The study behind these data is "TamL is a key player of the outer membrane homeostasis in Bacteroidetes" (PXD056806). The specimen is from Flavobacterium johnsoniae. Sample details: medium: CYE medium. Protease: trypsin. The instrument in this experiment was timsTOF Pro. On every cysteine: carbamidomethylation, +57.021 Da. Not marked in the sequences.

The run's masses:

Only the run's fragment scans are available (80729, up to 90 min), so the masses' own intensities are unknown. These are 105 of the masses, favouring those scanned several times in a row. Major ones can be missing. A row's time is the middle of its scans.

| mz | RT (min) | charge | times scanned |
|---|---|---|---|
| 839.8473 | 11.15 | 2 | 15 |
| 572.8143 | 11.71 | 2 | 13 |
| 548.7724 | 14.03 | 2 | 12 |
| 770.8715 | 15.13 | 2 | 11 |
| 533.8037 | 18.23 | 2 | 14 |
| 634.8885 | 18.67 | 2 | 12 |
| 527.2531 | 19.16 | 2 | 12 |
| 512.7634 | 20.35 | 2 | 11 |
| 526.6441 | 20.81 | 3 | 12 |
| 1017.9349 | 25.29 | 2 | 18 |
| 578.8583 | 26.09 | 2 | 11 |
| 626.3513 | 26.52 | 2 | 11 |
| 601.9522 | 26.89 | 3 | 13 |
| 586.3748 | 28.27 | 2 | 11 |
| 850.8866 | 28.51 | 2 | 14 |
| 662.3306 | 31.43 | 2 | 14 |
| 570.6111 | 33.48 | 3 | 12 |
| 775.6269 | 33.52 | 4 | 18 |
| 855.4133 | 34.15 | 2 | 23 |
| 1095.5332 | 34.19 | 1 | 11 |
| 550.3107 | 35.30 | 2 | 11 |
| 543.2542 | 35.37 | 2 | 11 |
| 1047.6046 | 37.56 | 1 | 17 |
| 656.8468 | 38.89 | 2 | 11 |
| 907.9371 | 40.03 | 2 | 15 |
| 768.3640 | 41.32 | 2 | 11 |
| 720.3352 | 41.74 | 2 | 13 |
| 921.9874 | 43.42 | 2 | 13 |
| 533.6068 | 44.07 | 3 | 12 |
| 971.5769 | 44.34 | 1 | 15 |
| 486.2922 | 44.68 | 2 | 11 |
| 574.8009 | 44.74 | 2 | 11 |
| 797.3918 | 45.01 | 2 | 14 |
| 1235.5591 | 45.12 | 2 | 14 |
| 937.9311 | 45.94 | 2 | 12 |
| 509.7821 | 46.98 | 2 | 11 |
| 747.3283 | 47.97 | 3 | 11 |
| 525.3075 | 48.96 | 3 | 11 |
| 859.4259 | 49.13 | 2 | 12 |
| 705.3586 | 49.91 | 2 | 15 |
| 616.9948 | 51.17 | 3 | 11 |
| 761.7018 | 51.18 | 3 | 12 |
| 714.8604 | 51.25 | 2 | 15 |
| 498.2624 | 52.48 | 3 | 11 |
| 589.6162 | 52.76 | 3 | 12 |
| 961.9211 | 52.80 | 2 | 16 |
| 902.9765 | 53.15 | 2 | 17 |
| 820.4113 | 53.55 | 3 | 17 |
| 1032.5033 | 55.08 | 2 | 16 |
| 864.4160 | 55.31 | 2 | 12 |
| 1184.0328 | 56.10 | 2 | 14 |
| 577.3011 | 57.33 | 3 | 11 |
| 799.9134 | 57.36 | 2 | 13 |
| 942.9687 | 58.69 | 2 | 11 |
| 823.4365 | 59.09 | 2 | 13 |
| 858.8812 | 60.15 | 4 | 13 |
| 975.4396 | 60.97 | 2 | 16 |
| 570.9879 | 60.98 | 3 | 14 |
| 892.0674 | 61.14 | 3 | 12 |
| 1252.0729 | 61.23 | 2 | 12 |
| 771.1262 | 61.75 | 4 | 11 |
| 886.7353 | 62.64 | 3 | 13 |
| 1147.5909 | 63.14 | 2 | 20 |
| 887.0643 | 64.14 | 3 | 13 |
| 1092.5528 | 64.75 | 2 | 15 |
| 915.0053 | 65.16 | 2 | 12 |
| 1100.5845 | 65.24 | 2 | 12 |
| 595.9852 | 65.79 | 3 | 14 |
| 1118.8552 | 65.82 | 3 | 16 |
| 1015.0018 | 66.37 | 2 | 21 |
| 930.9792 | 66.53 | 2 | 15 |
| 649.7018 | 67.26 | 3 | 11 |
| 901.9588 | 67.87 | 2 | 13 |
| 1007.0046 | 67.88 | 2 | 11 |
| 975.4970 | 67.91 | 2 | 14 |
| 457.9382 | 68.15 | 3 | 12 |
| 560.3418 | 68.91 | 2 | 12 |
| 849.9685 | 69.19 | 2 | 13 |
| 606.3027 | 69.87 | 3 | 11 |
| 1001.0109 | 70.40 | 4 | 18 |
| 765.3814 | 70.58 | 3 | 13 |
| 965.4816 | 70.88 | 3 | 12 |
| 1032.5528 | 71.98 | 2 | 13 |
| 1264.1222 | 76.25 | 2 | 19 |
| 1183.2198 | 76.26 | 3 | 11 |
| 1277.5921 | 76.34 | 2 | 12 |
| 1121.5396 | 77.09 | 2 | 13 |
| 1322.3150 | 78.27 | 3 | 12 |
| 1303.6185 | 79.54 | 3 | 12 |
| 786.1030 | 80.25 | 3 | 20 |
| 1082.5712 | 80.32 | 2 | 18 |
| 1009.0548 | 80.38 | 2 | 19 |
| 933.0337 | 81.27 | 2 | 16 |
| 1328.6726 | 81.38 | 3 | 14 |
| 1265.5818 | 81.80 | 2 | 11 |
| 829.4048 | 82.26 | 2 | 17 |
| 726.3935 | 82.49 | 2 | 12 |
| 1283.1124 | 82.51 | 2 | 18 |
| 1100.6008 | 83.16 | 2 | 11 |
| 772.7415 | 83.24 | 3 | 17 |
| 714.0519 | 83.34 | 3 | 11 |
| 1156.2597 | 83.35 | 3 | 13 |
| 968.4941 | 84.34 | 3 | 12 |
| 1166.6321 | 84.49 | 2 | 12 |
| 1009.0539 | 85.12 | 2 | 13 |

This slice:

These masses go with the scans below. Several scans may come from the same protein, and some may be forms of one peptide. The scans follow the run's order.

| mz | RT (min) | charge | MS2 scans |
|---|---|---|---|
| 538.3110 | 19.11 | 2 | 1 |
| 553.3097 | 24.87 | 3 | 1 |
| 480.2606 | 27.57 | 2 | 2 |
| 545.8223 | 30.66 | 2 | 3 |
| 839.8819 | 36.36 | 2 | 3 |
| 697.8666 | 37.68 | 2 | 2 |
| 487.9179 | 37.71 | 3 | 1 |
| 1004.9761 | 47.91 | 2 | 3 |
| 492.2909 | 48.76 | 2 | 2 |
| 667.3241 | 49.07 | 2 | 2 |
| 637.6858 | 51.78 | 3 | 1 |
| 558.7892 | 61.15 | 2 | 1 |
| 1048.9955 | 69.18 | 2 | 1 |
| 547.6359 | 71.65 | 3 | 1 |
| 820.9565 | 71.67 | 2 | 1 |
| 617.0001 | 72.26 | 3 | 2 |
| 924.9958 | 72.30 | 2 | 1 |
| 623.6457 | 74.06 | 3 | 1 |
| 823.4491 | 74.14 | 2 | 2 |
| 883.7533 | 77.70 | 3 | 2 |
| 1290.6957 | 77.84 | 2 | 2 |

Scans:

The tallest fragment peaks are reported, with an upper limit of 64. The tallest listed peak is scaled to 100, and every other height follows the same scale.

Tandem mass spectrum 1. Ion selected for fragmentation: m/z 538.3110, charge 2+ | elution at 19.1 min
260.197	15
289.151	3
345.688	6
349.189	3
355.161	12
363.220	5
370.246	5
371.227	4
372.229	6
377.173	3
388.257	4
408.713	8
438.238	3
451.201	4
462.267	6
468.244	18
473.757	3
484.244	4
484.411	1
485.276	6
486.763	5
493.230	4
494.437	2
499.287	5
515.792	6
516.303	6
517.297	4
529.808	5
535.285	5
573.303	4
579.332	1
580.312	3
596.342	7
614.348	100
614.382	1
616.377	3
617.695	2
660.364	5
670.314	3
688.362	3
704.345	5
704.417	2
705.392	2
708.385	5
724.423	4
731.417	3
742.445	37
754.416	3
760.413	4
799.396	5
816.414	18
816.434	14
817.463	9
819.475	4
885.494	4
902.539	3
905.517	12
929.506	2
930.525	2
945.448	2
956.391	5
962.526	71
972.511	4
Proposed peptide: IGYKPEQIK
Probability correct: 99%
From: GldB (gldB, Q9WWY2)
Annotated peaks: 260.197: y2 | 388.257: y3 | 517.297: y4 | 614.348: y5 | 742.445: y6 | 905.517: y7 | 962.526: y8 | 462.267: b4 | 688.362: b6 | 816.434: b7 | 408.713: b7++ | 929.506: b8 | 370.246: y3-H2O | 371.227: y3-NH3 | 499.287: y4-H2O | 596.342: y5-H2O | 724.423: y6-H2O | 363.220: y6-NH3++ | 799.396: b7-NH3 | 529.808: prec-NH3++ | 349.189: GYK internal | 355.161: PEQ internal | 468.244: PEQI internal

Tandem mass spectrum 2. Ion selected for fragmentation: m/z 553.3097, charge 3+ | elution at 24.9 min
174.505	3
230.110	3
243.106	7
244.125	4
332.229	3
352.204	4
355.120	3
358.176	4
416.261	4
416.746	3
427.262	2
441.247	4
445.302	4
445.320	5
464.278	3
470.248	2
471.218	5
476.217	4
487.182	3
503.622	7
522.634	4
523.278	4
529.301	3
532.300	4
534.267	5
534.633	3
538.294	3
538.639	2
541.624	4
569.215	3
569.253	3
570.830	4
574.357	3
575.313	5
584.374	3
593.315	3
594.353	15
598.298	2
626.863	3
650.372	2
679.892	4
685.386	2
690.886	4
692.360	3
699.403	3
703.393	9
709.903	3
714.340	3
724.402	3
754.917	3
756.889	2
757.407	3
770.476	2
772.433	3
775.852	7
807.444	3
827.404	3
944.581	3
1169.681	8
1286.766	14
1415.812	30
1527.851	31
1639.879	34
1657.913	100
Proposed peptide: none found

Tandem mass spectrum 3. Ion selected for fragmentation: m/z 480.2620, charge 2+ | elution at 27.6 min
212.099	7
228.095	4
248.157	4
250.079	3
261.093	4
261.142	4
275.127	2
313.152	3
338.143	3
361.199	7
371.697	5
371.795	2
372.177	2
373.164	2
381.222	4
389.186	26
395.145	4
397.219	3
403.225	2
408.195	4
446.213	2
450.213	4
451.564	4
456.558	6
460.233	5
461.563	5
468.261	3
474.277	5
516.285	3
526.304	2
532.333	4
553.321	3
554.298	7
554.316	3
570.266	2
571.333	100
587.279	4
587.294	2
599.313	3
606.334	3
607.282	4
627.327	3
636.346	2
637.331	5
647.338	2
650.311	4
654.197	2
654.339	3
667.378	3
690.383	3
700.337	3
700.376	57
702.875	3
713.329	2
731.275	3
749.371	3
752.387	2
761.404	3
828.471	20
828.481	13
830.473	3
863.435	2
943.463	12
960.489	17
Proposed peptide: MKEPIWR
Probability correct: 99%
From: GldB (gldB, Q9WWY2)
Annotated peaks: 361.199: y2 | 474.277: y3 | 571.333: y4 | 700.376: y5 | 828.471: y6 | 389.186: b3 | 599.313: b5 | 553.321: y4-H2O | 554.316: y4-NH3

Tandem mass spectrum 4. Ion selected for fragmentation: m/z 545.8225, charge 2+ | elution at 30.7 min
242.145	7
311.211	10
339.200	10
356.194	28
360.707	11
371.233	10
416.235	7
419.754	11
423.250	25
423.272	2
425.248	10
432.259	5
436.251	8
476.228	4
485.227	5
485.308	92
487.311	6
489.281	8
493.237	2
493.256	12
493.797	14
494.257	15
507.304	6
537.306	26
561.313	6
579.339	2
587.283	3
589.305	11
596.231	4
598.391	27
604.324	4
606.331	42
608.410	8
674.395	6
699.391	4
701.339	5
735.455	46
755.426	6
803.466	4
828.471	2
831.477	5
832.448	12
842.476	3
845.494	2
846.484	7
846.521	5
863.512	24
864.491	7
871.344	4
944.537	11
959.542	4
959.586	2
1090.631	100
Proposed peptide: NLQHIPQIK
Probability correct: 99%
From: 3-deoxy-8-phosphooctulonate synthase (SAMN05444388_10462, A0A1M5M6D2)
Annotated peaks: 485.308: y4 | 598.391: y5 | 735.455: y6 | 863.512: y7 | 432.259: y7++ | 356.194: b3 | 493.256: b4 | 606.331: b5 | 416.235: b7++ | 944.537: b8 | 371.233: y3-NH3 | 846.484: y7-NH3 | 959.586: y8-NH3 | 476.228: b4-NH3 | 589.305: b5-NH3 | 537.306: prec-NH3++

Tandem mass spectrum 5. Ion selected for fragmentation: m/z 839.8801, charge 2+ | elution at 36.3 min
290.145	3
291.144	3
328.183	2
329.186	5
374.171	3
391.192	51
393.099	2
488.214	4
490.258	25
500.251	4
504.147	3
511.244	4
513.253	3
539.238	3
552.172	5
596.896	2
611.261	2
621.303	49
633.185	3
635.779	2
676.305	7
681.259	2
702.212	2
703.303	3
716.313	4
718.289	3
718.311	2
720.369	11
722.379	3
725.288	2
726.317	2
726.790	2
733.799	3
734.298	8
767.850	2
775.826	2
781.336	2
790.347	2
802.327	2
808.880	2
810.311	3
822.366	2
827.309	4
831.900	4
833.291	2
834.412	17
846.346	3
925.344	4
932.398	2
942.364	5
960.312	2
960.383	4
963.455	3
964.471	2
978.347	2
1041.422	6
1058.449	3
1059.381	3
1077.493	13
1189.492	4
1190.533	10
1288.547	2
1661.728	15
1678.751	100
Proposed peptide: VLDCNNENVMVTDR
Probability correct: 99%
From: 3-deoxy-8-phosphooctulonate synthase (SAMN05444388_10462, A0A1M5M6D2)
Annotated peaks: 290.145: y2 | 391.192: y3 | 490.258: y4 | 621.303: y5 | 720.369: y6 | 834.412: y7 | 963.455: y8 | 1077.493: y9 | 733.799: y12++ | 790.347: y13++ | 328.183: b3 | 488.214: b4 | 1058.449: b9 | 1189.492: b10 | 1288.547: b11 | 374.171: y3-NH3 | 725.288: y12-NH3++ | 781.336: y13-H2O++ | 942.364: b8-NH3 | 1041.422: b9-NH3 | 1678.751: prec | 504.147: DCNN internal

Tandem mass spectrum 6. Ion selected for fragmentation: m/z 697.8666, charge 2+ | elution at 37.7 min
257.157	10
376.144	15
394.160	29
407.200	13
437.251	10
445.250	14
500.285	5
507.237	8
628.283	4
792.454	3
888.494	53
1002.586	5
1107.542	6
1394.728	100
Proposed peptide: YTEIPKYPEVR
Probability correct: 90%
From: Phenylalanine--tRNA ligase beta subunit (pheT, A5FFM8)
Annotated peaks: 500.285: y4 | 888.494: y7 | 394.160: b3 | 507.237: b4 | 257.157: y2-NH3 | 376.144: b3-H2O | 1394.728: prec

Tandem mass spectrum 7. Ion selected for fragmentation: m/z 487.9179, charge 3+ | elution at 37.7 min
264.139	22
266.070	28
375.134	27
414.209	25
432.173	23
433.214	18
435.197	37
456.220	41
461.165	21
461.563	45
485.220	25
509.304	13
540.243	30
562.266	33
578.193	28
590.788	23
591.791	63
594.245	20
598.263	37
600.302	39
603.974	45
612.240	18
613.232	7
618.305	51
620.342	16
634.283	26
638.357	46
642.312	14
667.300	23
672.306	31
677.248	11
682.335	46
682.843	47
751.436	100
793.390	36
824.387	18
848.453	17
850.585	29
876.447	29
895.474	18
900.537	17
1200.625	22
Proposed peptide: VYGYNNIEFSKK
Probability correct: 90%
From: Phenylalanine--tRNA ligase beta subunit (pheT, A5FFM8)
Annotated peaks: 509.304: y4 | 751.436: y6 | 600.302: y10++ | 824.387: b7 | 848.453: y7-NH3 | 591.791: y10-NH3++

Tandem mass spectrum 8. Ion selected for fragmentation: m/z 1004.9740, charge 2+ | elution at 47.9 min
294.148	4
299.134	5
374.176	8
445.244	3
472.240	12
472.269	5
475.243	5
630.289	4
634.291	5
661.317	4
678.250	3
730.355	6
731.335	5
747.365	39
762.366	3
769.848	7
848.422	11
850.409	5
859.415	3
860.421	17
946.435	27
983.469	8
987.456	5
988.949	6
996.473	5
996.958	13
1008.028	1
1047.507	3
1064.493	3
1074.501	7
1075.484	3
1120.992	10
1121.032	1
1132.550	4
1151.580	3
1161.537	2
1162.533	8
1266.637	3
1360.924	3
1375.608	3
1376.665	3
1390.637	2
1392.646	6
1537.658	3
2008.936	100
Proposed peptide: SGDIVFQTSQSPQCEAVR
Probability correct: 99%
From: Peptidoglycan peptidase (Fjoh_3515, A5FE39)
Annotated peaks: 634.291: y5 | 762.366: y6 | 859.415: y7 | 946.435: y8 | 1074.501: y9 | 1161.537: y10 | 1390.637: y12 | 472.240: b5 | 747.365: b7 | 848.422: b8 | 730.355: b7-NH3 | 996.473: prec-NH3++ | 2008.936: prec

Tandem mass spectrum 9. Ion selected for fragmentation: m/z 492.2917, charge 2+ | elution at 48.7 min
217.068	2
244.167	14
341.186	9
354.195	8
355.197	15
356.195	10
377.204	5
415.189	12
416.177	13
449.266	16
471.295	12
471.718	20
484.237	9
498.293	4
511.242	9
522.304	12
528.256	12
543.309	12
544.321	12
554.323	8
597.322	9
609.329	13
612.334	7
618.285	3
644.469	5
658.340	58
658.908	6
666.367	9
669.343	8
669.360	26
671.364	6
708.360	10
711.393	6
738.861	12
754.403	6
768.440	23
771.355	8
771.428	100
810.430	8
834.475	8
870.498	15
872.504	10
Proposed peptide: IVLN(deam)GLEPK
Probability correct: 98%
From: Anaerobic ribonucleoside-triphosphate reductase (Fjoh_4058, A5FCK4)
Annotated peaks: 244.167: y2 | 543.309: y5 | 658.340: y6 | 771.428: y7 | 870.498: y8 | 498.293: b5 | 355.197: y3-H2O | 754.403: y7-NH3

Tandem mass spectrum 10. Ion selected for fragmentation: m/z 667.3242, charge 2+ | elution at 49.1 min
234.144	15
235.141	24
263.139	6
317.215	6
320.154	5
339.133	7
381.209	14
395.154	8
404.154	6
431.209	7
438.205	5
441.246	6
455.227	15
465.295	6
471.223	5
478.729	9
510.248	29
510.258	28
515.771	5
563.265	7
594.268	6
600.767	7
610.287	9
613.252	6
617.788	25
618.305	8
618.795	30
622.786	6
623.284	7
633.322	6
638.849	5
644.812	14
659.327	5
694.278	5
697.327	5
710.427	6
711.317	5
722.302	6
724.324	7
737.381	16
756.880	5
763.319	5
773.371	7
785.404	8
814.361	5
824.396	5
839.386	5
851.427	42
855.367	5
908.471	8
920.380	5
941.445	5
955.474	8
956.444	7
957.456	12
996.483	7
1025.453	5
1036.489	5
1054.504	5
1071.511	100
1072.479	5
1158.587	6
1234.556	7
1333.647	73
Proposed peptide: VYGYNNIEFSK
Probability correct: 99%
From: Phenylalanine--tRNA ligase beta subunit (pheT, A5FFM8)
Annotated peaks: 234.144: y2 | 381.209: y3 | 510.258: y4 | 737.381: y6 | 851.427: y7 | 1071.511: y9 | 1234.556: y10 | 617.788: y10++ | 263.139: b2 | 320.154: b3 | 711.317: b6 | 824.396: b7 | 996.483: y8-H2O | 1054.504: y9-NH3 | 694.278: b6-NH3 | 235.141: a2 | 1333.647: prec

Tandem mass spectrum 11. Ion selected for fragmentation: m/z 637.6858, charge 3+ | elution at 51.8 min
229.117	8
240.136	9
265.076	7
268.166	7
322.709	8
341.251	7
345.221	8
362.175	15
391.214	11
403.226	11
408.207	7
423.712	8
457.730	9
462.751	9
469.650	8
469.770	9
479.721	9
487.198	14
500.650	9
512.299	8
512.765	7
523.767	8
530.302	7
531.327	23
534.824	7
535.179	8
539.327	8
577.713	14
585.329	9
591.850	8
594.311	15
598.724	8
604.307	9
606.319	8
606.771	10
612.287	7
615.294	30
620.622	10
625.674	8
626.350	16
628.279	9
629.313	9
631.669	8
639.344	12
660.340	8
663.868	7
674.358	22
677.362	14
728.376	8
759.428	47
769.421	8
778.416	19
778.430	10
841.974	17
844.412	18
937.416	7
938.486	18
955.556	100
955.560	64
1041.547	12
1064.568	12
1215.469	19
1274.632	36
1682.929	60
Proposed peptide: VEKEVEEIPVDIKVER
Probability correct: 99%
From: GldB (gldB, Q9WWY2)
Annotated peaks: 403.226: y3 | 531.327: y4 | 322.709: y5++ | 759.428: y6 | 955.556: y8 | 534.824: y9++ | 663.868: y11++ | 1682.929: y14 | 841.974: y14++ | 229.117: b2 | 585.329: b5 | 469.770: y8-NH3++ | 769.421: y13-NH3++ | 938.486: b8-H2O

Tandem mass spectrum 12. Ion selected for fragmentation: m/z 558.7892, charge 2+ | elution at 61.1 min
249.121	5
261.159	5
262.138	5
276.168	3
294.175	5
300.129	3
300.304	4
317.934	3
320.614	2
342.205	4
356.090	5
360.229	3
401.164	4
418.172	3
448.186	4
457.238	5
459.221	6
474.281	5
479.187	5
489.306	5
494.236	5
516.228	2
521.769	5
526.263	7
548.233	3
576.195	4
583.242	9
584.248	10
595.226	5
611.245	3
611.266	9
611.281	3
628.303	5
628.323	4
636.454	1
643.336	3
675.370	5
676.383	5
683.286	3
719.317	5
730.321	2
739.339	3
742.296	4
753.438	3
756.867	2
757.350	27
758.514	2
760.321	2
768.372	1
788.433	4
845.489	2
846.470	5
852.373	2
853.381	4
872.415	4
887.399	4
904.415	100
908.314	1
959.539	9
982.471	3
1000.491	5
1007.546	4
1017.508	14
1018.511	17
Proposed peptide: VLFENGYFK
Probability correct: 99%
From: Anaerobic ribonucleoside-triphosphate reductase (Fjoh_4058, A5FCK4)
Annotated peaks: 294.175: y2 | 457.238: y3 | 628.303: y5 | 757.350: y6 | 904.415: y7 | 1017.508: y8 | 360.229: b3 | 276.168: y2-H2O | 249.121: y4-NH3++ | 611.281: y5-NH3 | 739.339: y6-H2O | 887.399: y7-NH3 | 1000.491: y8-NH3 | 261.159: LF internal | 1018.511: y8 M+1

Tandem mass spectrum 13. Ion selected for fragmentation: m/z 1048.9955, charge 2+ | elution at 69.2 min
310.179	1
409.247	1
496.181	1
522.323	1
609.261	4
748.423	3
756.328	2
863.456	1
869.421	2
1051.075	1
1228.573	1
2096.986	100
Proposed peptide: NDEHLFLYSDDPELVYK
Probability correct: 99%
From: Anaerobic ribonucleoside-triphosphate reductase (Fjoh_4058, A5FCK4)
Annotated peaks: 310.179: y2 | 409.247: y3 | 522.323: y4 | 748.423: y6 | 863.456: y7 | 1228.573: y10 | 496.181: b4 | 609.261: b5 | 756.328: b6 | 869.421: b7 | 2096.986: prec

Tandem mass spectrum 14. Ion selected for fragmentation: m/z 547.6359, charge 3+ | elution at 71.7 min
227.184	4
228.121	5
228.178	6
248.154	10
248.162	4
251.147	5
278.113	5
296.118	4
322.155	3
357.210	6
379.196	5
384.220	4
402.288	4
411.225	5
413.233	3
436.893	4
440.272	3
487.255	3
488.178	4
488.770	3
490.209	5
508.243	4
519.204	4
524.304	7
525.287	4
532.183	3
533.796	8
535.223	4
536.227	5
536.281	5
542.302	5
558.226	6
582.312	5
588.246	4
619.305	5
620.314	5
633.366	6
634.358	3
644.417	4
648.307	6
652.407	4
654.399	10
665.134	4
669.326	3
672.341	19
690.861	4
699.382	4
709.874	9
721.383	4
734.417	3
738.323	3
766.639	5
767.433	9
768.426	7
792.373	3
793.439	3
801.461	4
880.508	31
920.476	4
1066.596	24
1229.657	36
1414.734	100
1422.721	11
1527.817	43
Proposed peptide: IIANYWLDKIYTK
Probability correct: 90%
From: Anaerobic ribonucleoside-triphosphate reductase (Fjoh_4058, A5FCK4)
Annotated peaks: 248.162: y2 | 411.225: y3 | 524.304: y4 | 652.407: y5 | 767.433: y6 | 384.220: y6++ | 880.508: y7 | 1066.596: y8 | 533.796: y8++ | 1229.657: y9 | 672.341: y10++ | 1414.734: y11 | 1527.817: y12 | 525.287: y8-NH3++ | 278.113: NY internal | 357.210: LDK internal

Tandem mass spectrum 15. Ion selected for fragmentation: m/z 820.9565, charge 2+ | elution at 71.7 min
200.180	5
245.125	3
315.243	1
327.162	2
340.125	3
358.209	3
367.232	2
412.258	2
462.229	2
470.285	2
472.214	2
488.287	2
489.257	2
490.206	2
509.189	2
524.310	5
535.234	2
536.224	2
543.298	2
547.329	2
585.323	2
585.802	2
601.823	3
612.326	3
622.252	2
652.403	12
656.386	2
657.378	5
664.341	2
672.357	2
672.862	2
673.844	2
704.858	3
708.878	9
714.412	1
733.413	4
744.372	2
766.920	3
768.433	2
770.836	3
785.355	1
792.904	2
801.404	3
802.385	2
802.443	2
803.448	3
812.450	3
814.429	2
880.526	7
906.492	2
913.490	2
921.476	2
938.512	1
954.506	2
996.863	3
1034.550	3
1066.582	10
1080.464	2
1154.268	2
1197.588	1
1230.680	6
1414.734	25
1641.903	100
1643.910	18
The same neutral mass as scan 14, at another charge and at about the same time. Shared peaks include that scan's y4, y5, y7, y8, y10++ and y11.
Proposed peptide: IIANYWLDKIYTK
Probability correct: 99%
From: Anaerobic ribonucleoside-triphosphate reductase (Fjoh_4058, A5FCK4)
Annotated peaks: 524.310: y4 | 652.403: y5 | 880.526: y7 | 1066.582: y8 | 672.357: y10++ | 1414.734: y11 | 412.258: b4 | 1230.680: b10 | 744.372: b6-NH3 | 812.450: prec-NH3++ | 535.234: ANYW internal | 672.862: y10++ M+1

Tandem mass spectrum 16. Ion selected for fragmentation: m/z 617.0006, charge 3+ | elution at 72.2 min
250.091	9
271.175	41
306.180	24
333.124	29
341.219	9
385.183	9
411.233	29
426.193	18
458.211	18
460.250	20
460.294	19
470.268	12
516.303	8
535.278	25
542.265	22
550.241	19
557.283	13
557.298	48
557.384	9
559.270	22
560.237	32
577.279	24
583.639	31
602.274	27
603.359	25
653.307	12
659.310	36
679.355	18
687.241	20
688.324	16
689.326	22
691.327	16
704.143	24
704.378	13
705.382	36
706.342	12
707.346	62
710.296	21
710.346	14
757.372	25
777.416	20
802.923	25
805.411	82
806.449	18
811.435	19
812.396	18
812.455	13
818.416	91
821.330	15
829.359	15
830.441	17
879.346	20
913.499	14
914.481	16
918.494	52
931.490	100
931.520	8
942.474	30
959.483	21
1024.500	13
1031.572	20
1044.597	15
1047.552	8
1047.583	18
Proposed peptide: KVEDFSVLLNFSHVSK
Probability correct: 90%
From: Phenylalanine--tRNA ligase beta subunit (pheT, A5FFM8)
Annotated peaks: 470.268: y4 | 557.298: y5 | 704.378: y6 | 818.416: y7 | 931.490: y8 | 1044.597: y9 | 706.342: b6 | 805.411: b7 | 918.494: b8 | 1031.572: b9 | 913.499: y8-H2O | 914.481: y8-NH3 | 602.274: b5-NH3 | 688.324: b6-H2O | 689.326: b6-NH3 | 777.416: a7 | 341.219: LLN internal

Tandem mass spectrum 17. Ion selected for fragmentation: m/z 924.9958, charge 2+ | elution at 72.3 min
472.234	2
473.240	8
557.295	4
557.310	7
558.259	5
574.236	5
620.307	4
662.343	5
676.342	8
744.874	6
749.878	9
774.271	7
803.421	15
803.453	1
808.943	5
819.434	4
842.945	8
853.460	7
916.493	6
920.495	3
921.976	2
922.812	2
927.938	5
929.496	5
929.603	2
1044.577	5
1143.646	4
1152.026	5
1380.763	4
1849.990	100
Proposed peptide: KVEDFSVLLNFSHVSK
Probability correct: 90%
From: Phenylalanine--tRNA ligase beta subunit (pheT, A5FFM8)
Annotated peaks: 557.310: y5 | 1044.577: y9 | 1143.646: y10 | 472.234: b4 | 749.878: b13-H2O++ | 842.945: b15-H2O++ | 916.493: prec-NH3++

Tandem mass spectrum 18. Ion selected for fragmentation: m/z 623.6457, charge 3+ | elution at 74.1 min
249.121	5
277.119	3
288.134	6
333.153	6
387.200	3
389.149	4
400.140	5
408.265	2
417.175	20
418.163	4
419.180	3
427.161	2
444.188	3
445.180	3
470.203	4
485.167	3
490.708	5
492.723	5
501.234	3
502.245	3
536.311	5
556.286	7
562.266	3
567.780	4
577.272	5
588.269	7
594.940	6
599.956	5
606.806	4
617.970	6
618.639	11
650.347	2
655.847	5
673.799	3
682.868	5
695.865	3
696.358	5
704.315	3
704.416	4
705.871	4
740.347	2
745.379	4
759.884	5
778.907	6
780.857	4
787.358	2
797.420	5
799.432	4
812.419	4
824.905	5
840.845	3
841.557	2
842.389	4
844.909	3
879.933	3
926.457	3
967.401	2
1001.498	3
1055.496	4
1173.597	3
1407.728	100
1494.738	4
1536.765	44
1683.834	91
Proposed peptide: ANFEPVREEFNELFK
Probability correct: 99%
From: GldB (gldB, Q9WWY2)
Annotated peaks: 536.311: y4 | 650.347: y5 | 797.420: y6 | 926.457: y7 | 1055.496: y8 | 655.847: y10++ | 1407.728: y11 | 1536.765: y12 | 1683.834: y13 | 333.153: b3 | 695.865: y11-NH3++ | 759.884: y12-H2O++ | 444.188: b4-H2O | 445.180: b4-NH3 | 617.970: prec-NH3+++ | 249.121: FE-CO internal | 277.119: FE internal

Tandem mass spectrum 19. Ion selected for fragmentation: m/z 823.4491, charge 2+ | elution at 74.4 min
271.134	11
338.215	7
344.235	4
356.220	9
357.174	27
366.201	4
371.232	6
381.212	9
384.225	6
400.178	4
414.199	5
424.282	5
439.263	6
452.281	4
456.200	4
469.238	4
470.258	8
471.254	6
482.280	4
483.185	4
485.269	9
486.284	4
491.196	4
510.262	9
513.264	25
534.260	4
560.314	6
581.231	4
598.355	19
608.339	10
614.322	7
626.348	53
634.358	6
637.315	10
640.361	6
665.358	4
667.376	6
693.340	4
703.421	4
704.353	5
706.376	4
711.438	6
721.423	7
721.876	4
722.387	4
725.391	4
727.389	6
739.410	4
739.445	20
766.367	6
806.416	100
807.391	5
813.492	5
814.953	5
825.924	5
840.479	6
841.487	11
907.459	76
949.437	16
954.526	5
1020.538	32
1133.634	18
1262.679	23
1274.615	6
Proposed peptide: GVNIELITPSVSNFR
Probability correct: 90%
From: Phenylalanine--tRNA ligase beta subunit (pheT, A5FFM8)
Annotated peaks: 806.416: y7 | 907.459: y8 | 1020.538: y9 | 1133.634: y10 | 1262.679: y11 | 384.225: b4 | 513.264: b5 | 626.348: b6 | 739.445: b7 | 840.479: b8 | 608.339: b6-H2O | 721.423: b7-H2O | 485.269: a5 | 598.355: a6 | 711.438: a7 | 356.220: IEL internal | 357.174: NIE internal | 470.258: NIEL internal

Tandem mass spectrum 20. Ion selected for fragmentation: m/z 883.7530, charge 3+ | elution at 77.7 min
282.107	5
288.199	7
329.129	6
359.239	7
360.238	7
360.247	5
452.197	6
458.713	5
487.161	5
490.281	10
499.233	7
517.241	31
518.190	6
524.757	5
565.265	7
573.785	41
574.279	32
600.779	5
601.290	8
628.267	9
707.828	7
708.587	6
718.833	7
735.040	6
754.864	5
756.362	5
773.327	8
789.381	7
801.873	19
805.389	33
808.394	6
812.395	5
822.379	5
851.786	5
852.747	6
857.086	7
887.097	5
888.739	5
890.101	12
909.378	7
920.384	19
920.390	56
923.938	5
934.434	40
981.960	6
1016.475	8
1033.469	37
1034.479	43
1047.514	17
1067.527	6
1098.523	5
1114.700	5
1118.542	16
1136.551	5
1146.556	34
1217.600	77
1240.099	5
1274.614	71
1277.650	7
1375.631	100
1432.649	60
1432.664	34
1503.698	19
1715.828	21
Proposed peptide: HTESGNFFLLAGPCAIEGEEMALR
Probability correct: 99%
From: 3-deoxy-8-phosphooctulonate synthase (SAMN05444388_10462, A0A1M5M6D2)
Annotated peaks: 288.199: y2 | 359.239: y3 | 490.281: y4 | 805.389: y7 | 934.434: y8 | 1047.514: y9 | 1118.542: y10 | 1375.631: y12 | 1432.649: y13 | 1503.698: y14 | 773.327: b7 | 920.390: b8 | 1033.469: b9 | 517.241: b9++ | 1146.556: b10 | 573.785: b10++ | 1217.600: b11 | 1274.614: b12 | 801.873: b15++ | 1715.828: b16 | 458.713: y8-H2O++ | 707.828: y13-H2O++ | 565.265: b10-NH3++ | 600.779: b11-NH3++ | 329.129: PCA internal | 1034.479: b9 M+1

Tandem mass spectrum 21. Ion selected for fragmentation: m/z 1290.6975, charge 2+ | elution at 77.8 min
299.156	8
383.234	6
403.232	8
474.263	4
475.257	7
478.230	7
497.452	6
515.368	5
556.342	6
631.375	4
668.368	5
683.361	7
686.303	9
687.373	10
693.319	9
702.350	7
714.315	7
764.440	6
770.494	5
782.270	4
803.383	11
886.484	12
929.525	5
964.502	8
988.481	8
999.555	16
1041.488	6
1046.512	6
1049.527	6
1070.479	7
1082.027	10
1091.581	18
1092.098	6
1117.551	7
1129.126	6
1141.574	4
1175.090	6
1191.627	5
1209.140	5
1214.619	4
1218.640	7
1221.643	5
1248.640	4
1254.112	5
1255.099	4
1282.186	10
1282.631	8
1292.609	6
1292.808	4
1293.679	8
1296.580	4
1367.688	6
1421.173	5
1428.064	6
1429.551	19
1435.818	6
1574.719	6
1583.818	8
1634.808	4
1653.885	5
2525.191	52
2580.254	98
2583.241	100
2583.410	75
Proposed peptide: VTTVNIGLEAPVQIVCGAANVAAGQK
Probability correct: 90%
From: Phenylalanine--tRNA ligase beta subunit (pheT, A5FFM8)
Annotated peaks: 403.232: y4 | 474.263: y5 | 687.373: y7 | 886.484: y10 | 1046.512: y11 | 1653.885: y17 | 1435.818: b14 | 383.234: b4-H2O | 668.368: b7-NH3 | 1282.186: prec-NH3++

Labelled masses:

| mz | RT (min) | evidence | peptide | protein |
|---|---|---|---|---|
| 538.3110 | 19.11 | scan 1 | IGYKPEQIK | gldB |
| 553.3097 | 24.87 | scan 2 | not assigned | - |
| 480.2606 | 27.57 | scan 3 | MKEPIWR | gldB |
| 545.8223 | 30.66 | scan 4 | NLQHIPQIK | 3-deoxy-8-phosphooctulonate synthase (A0A1M5M6D2) |
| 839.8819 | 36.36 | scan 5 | VLDCNNENVMVTDR | 3-deoxy-8-phosphooctulonate synthase (A0A1M5M6D2) |
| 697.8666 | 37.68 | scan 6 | YTEIPKYPEVR | pheT |
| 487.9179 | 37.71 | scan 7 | VYGYNNIEFSKK | pheT |
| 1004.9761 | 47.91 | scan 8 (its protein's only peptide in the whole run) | SGDIVFQTSQSPQCEAVR | Peptidoglycan peptidase (A5FE39) (rests on one peptide) |
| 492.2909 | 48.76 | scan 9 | IVLN(deam)GLEPK | Anaerobic ribonucleoside-triphosphate reductase (A5FCK4) |
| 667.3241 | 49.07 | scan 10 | VYGYNNIEFSK | pheT |
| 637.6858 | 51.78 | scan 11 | VEKEVEEIPVDIKVER | gldB |
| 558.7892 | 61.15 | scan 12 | VLFENGYFK | Anaerobic ribonucleoside-triphosphate reductase (A5FCK4) |
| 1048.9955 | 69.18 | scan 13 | NDEHLFLYSDDPELVYK | Anaerobic ribonucleoside-triphosphate reductase (A5FCK4) |
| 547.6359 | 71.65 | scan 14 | IIANYWLDKIYTK | Anaerobic ribonucleoside-triphosphate reductase (A5FCK4) |
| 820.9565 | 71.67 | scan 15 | IIANYWLDKIYTK | Anaerobic ribonucleoside-triphosphate reductase (A5FCK4) |
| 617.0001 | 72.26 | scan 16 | KVEDFSVLLNFSHVSK | pheT |
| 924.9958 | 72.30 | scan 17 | KVEDFSVLLNFSHVSK | pheT |
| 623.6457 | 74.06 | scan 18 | ANFEPVREEFNELFK | gldB |
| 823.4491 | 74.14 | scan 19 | GVNIELITPSVSNFR | pheT |
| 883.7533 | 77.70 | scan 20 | HTESGNFFLLAGPCAIEGEEMALR | 3-deoxy-8-phosphooctulonate synthase (A0A1M5M6D2) |
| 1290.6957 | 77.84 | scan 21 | VTTVNIGLEAPVQIVCGAANVAAGQK | pheT |

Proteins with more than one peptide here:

- Scans 1, 3, 11 and 18: 4 peptides of GldB (gldB, Q9WWY2). These scans cover residues 23-38, 75-81, 92-106 and 218-226 of its 318 residues.
- Scans 4, 5 and 20: 3 peptides of 3-deoxy-8-phosphooctulonate synthase (SAMN05444388_10462, A0A1M5M6D2). These scans cover residues 13-45 and 164-177 of its 283 residues.
- Scans 6, 7, 10, 16, 17, 19 and 21: 6 peptides of Phenylalanine--tRNA ligase beta subunit (pheT, A5FFM8). These scans cover residues 67-92, 195-209, 412-427, 481-492 and 709-719 of its 806 residues.
- Scans 9, 12, 13, 14 and 15: 4 peptides of Anaerobic ribonucleoside-triphosphate reductase (Fjoh_4058, A5FCK4). These scans cover residues 42-50, 65-73, 140-152 and 291-307 of its 707 residues.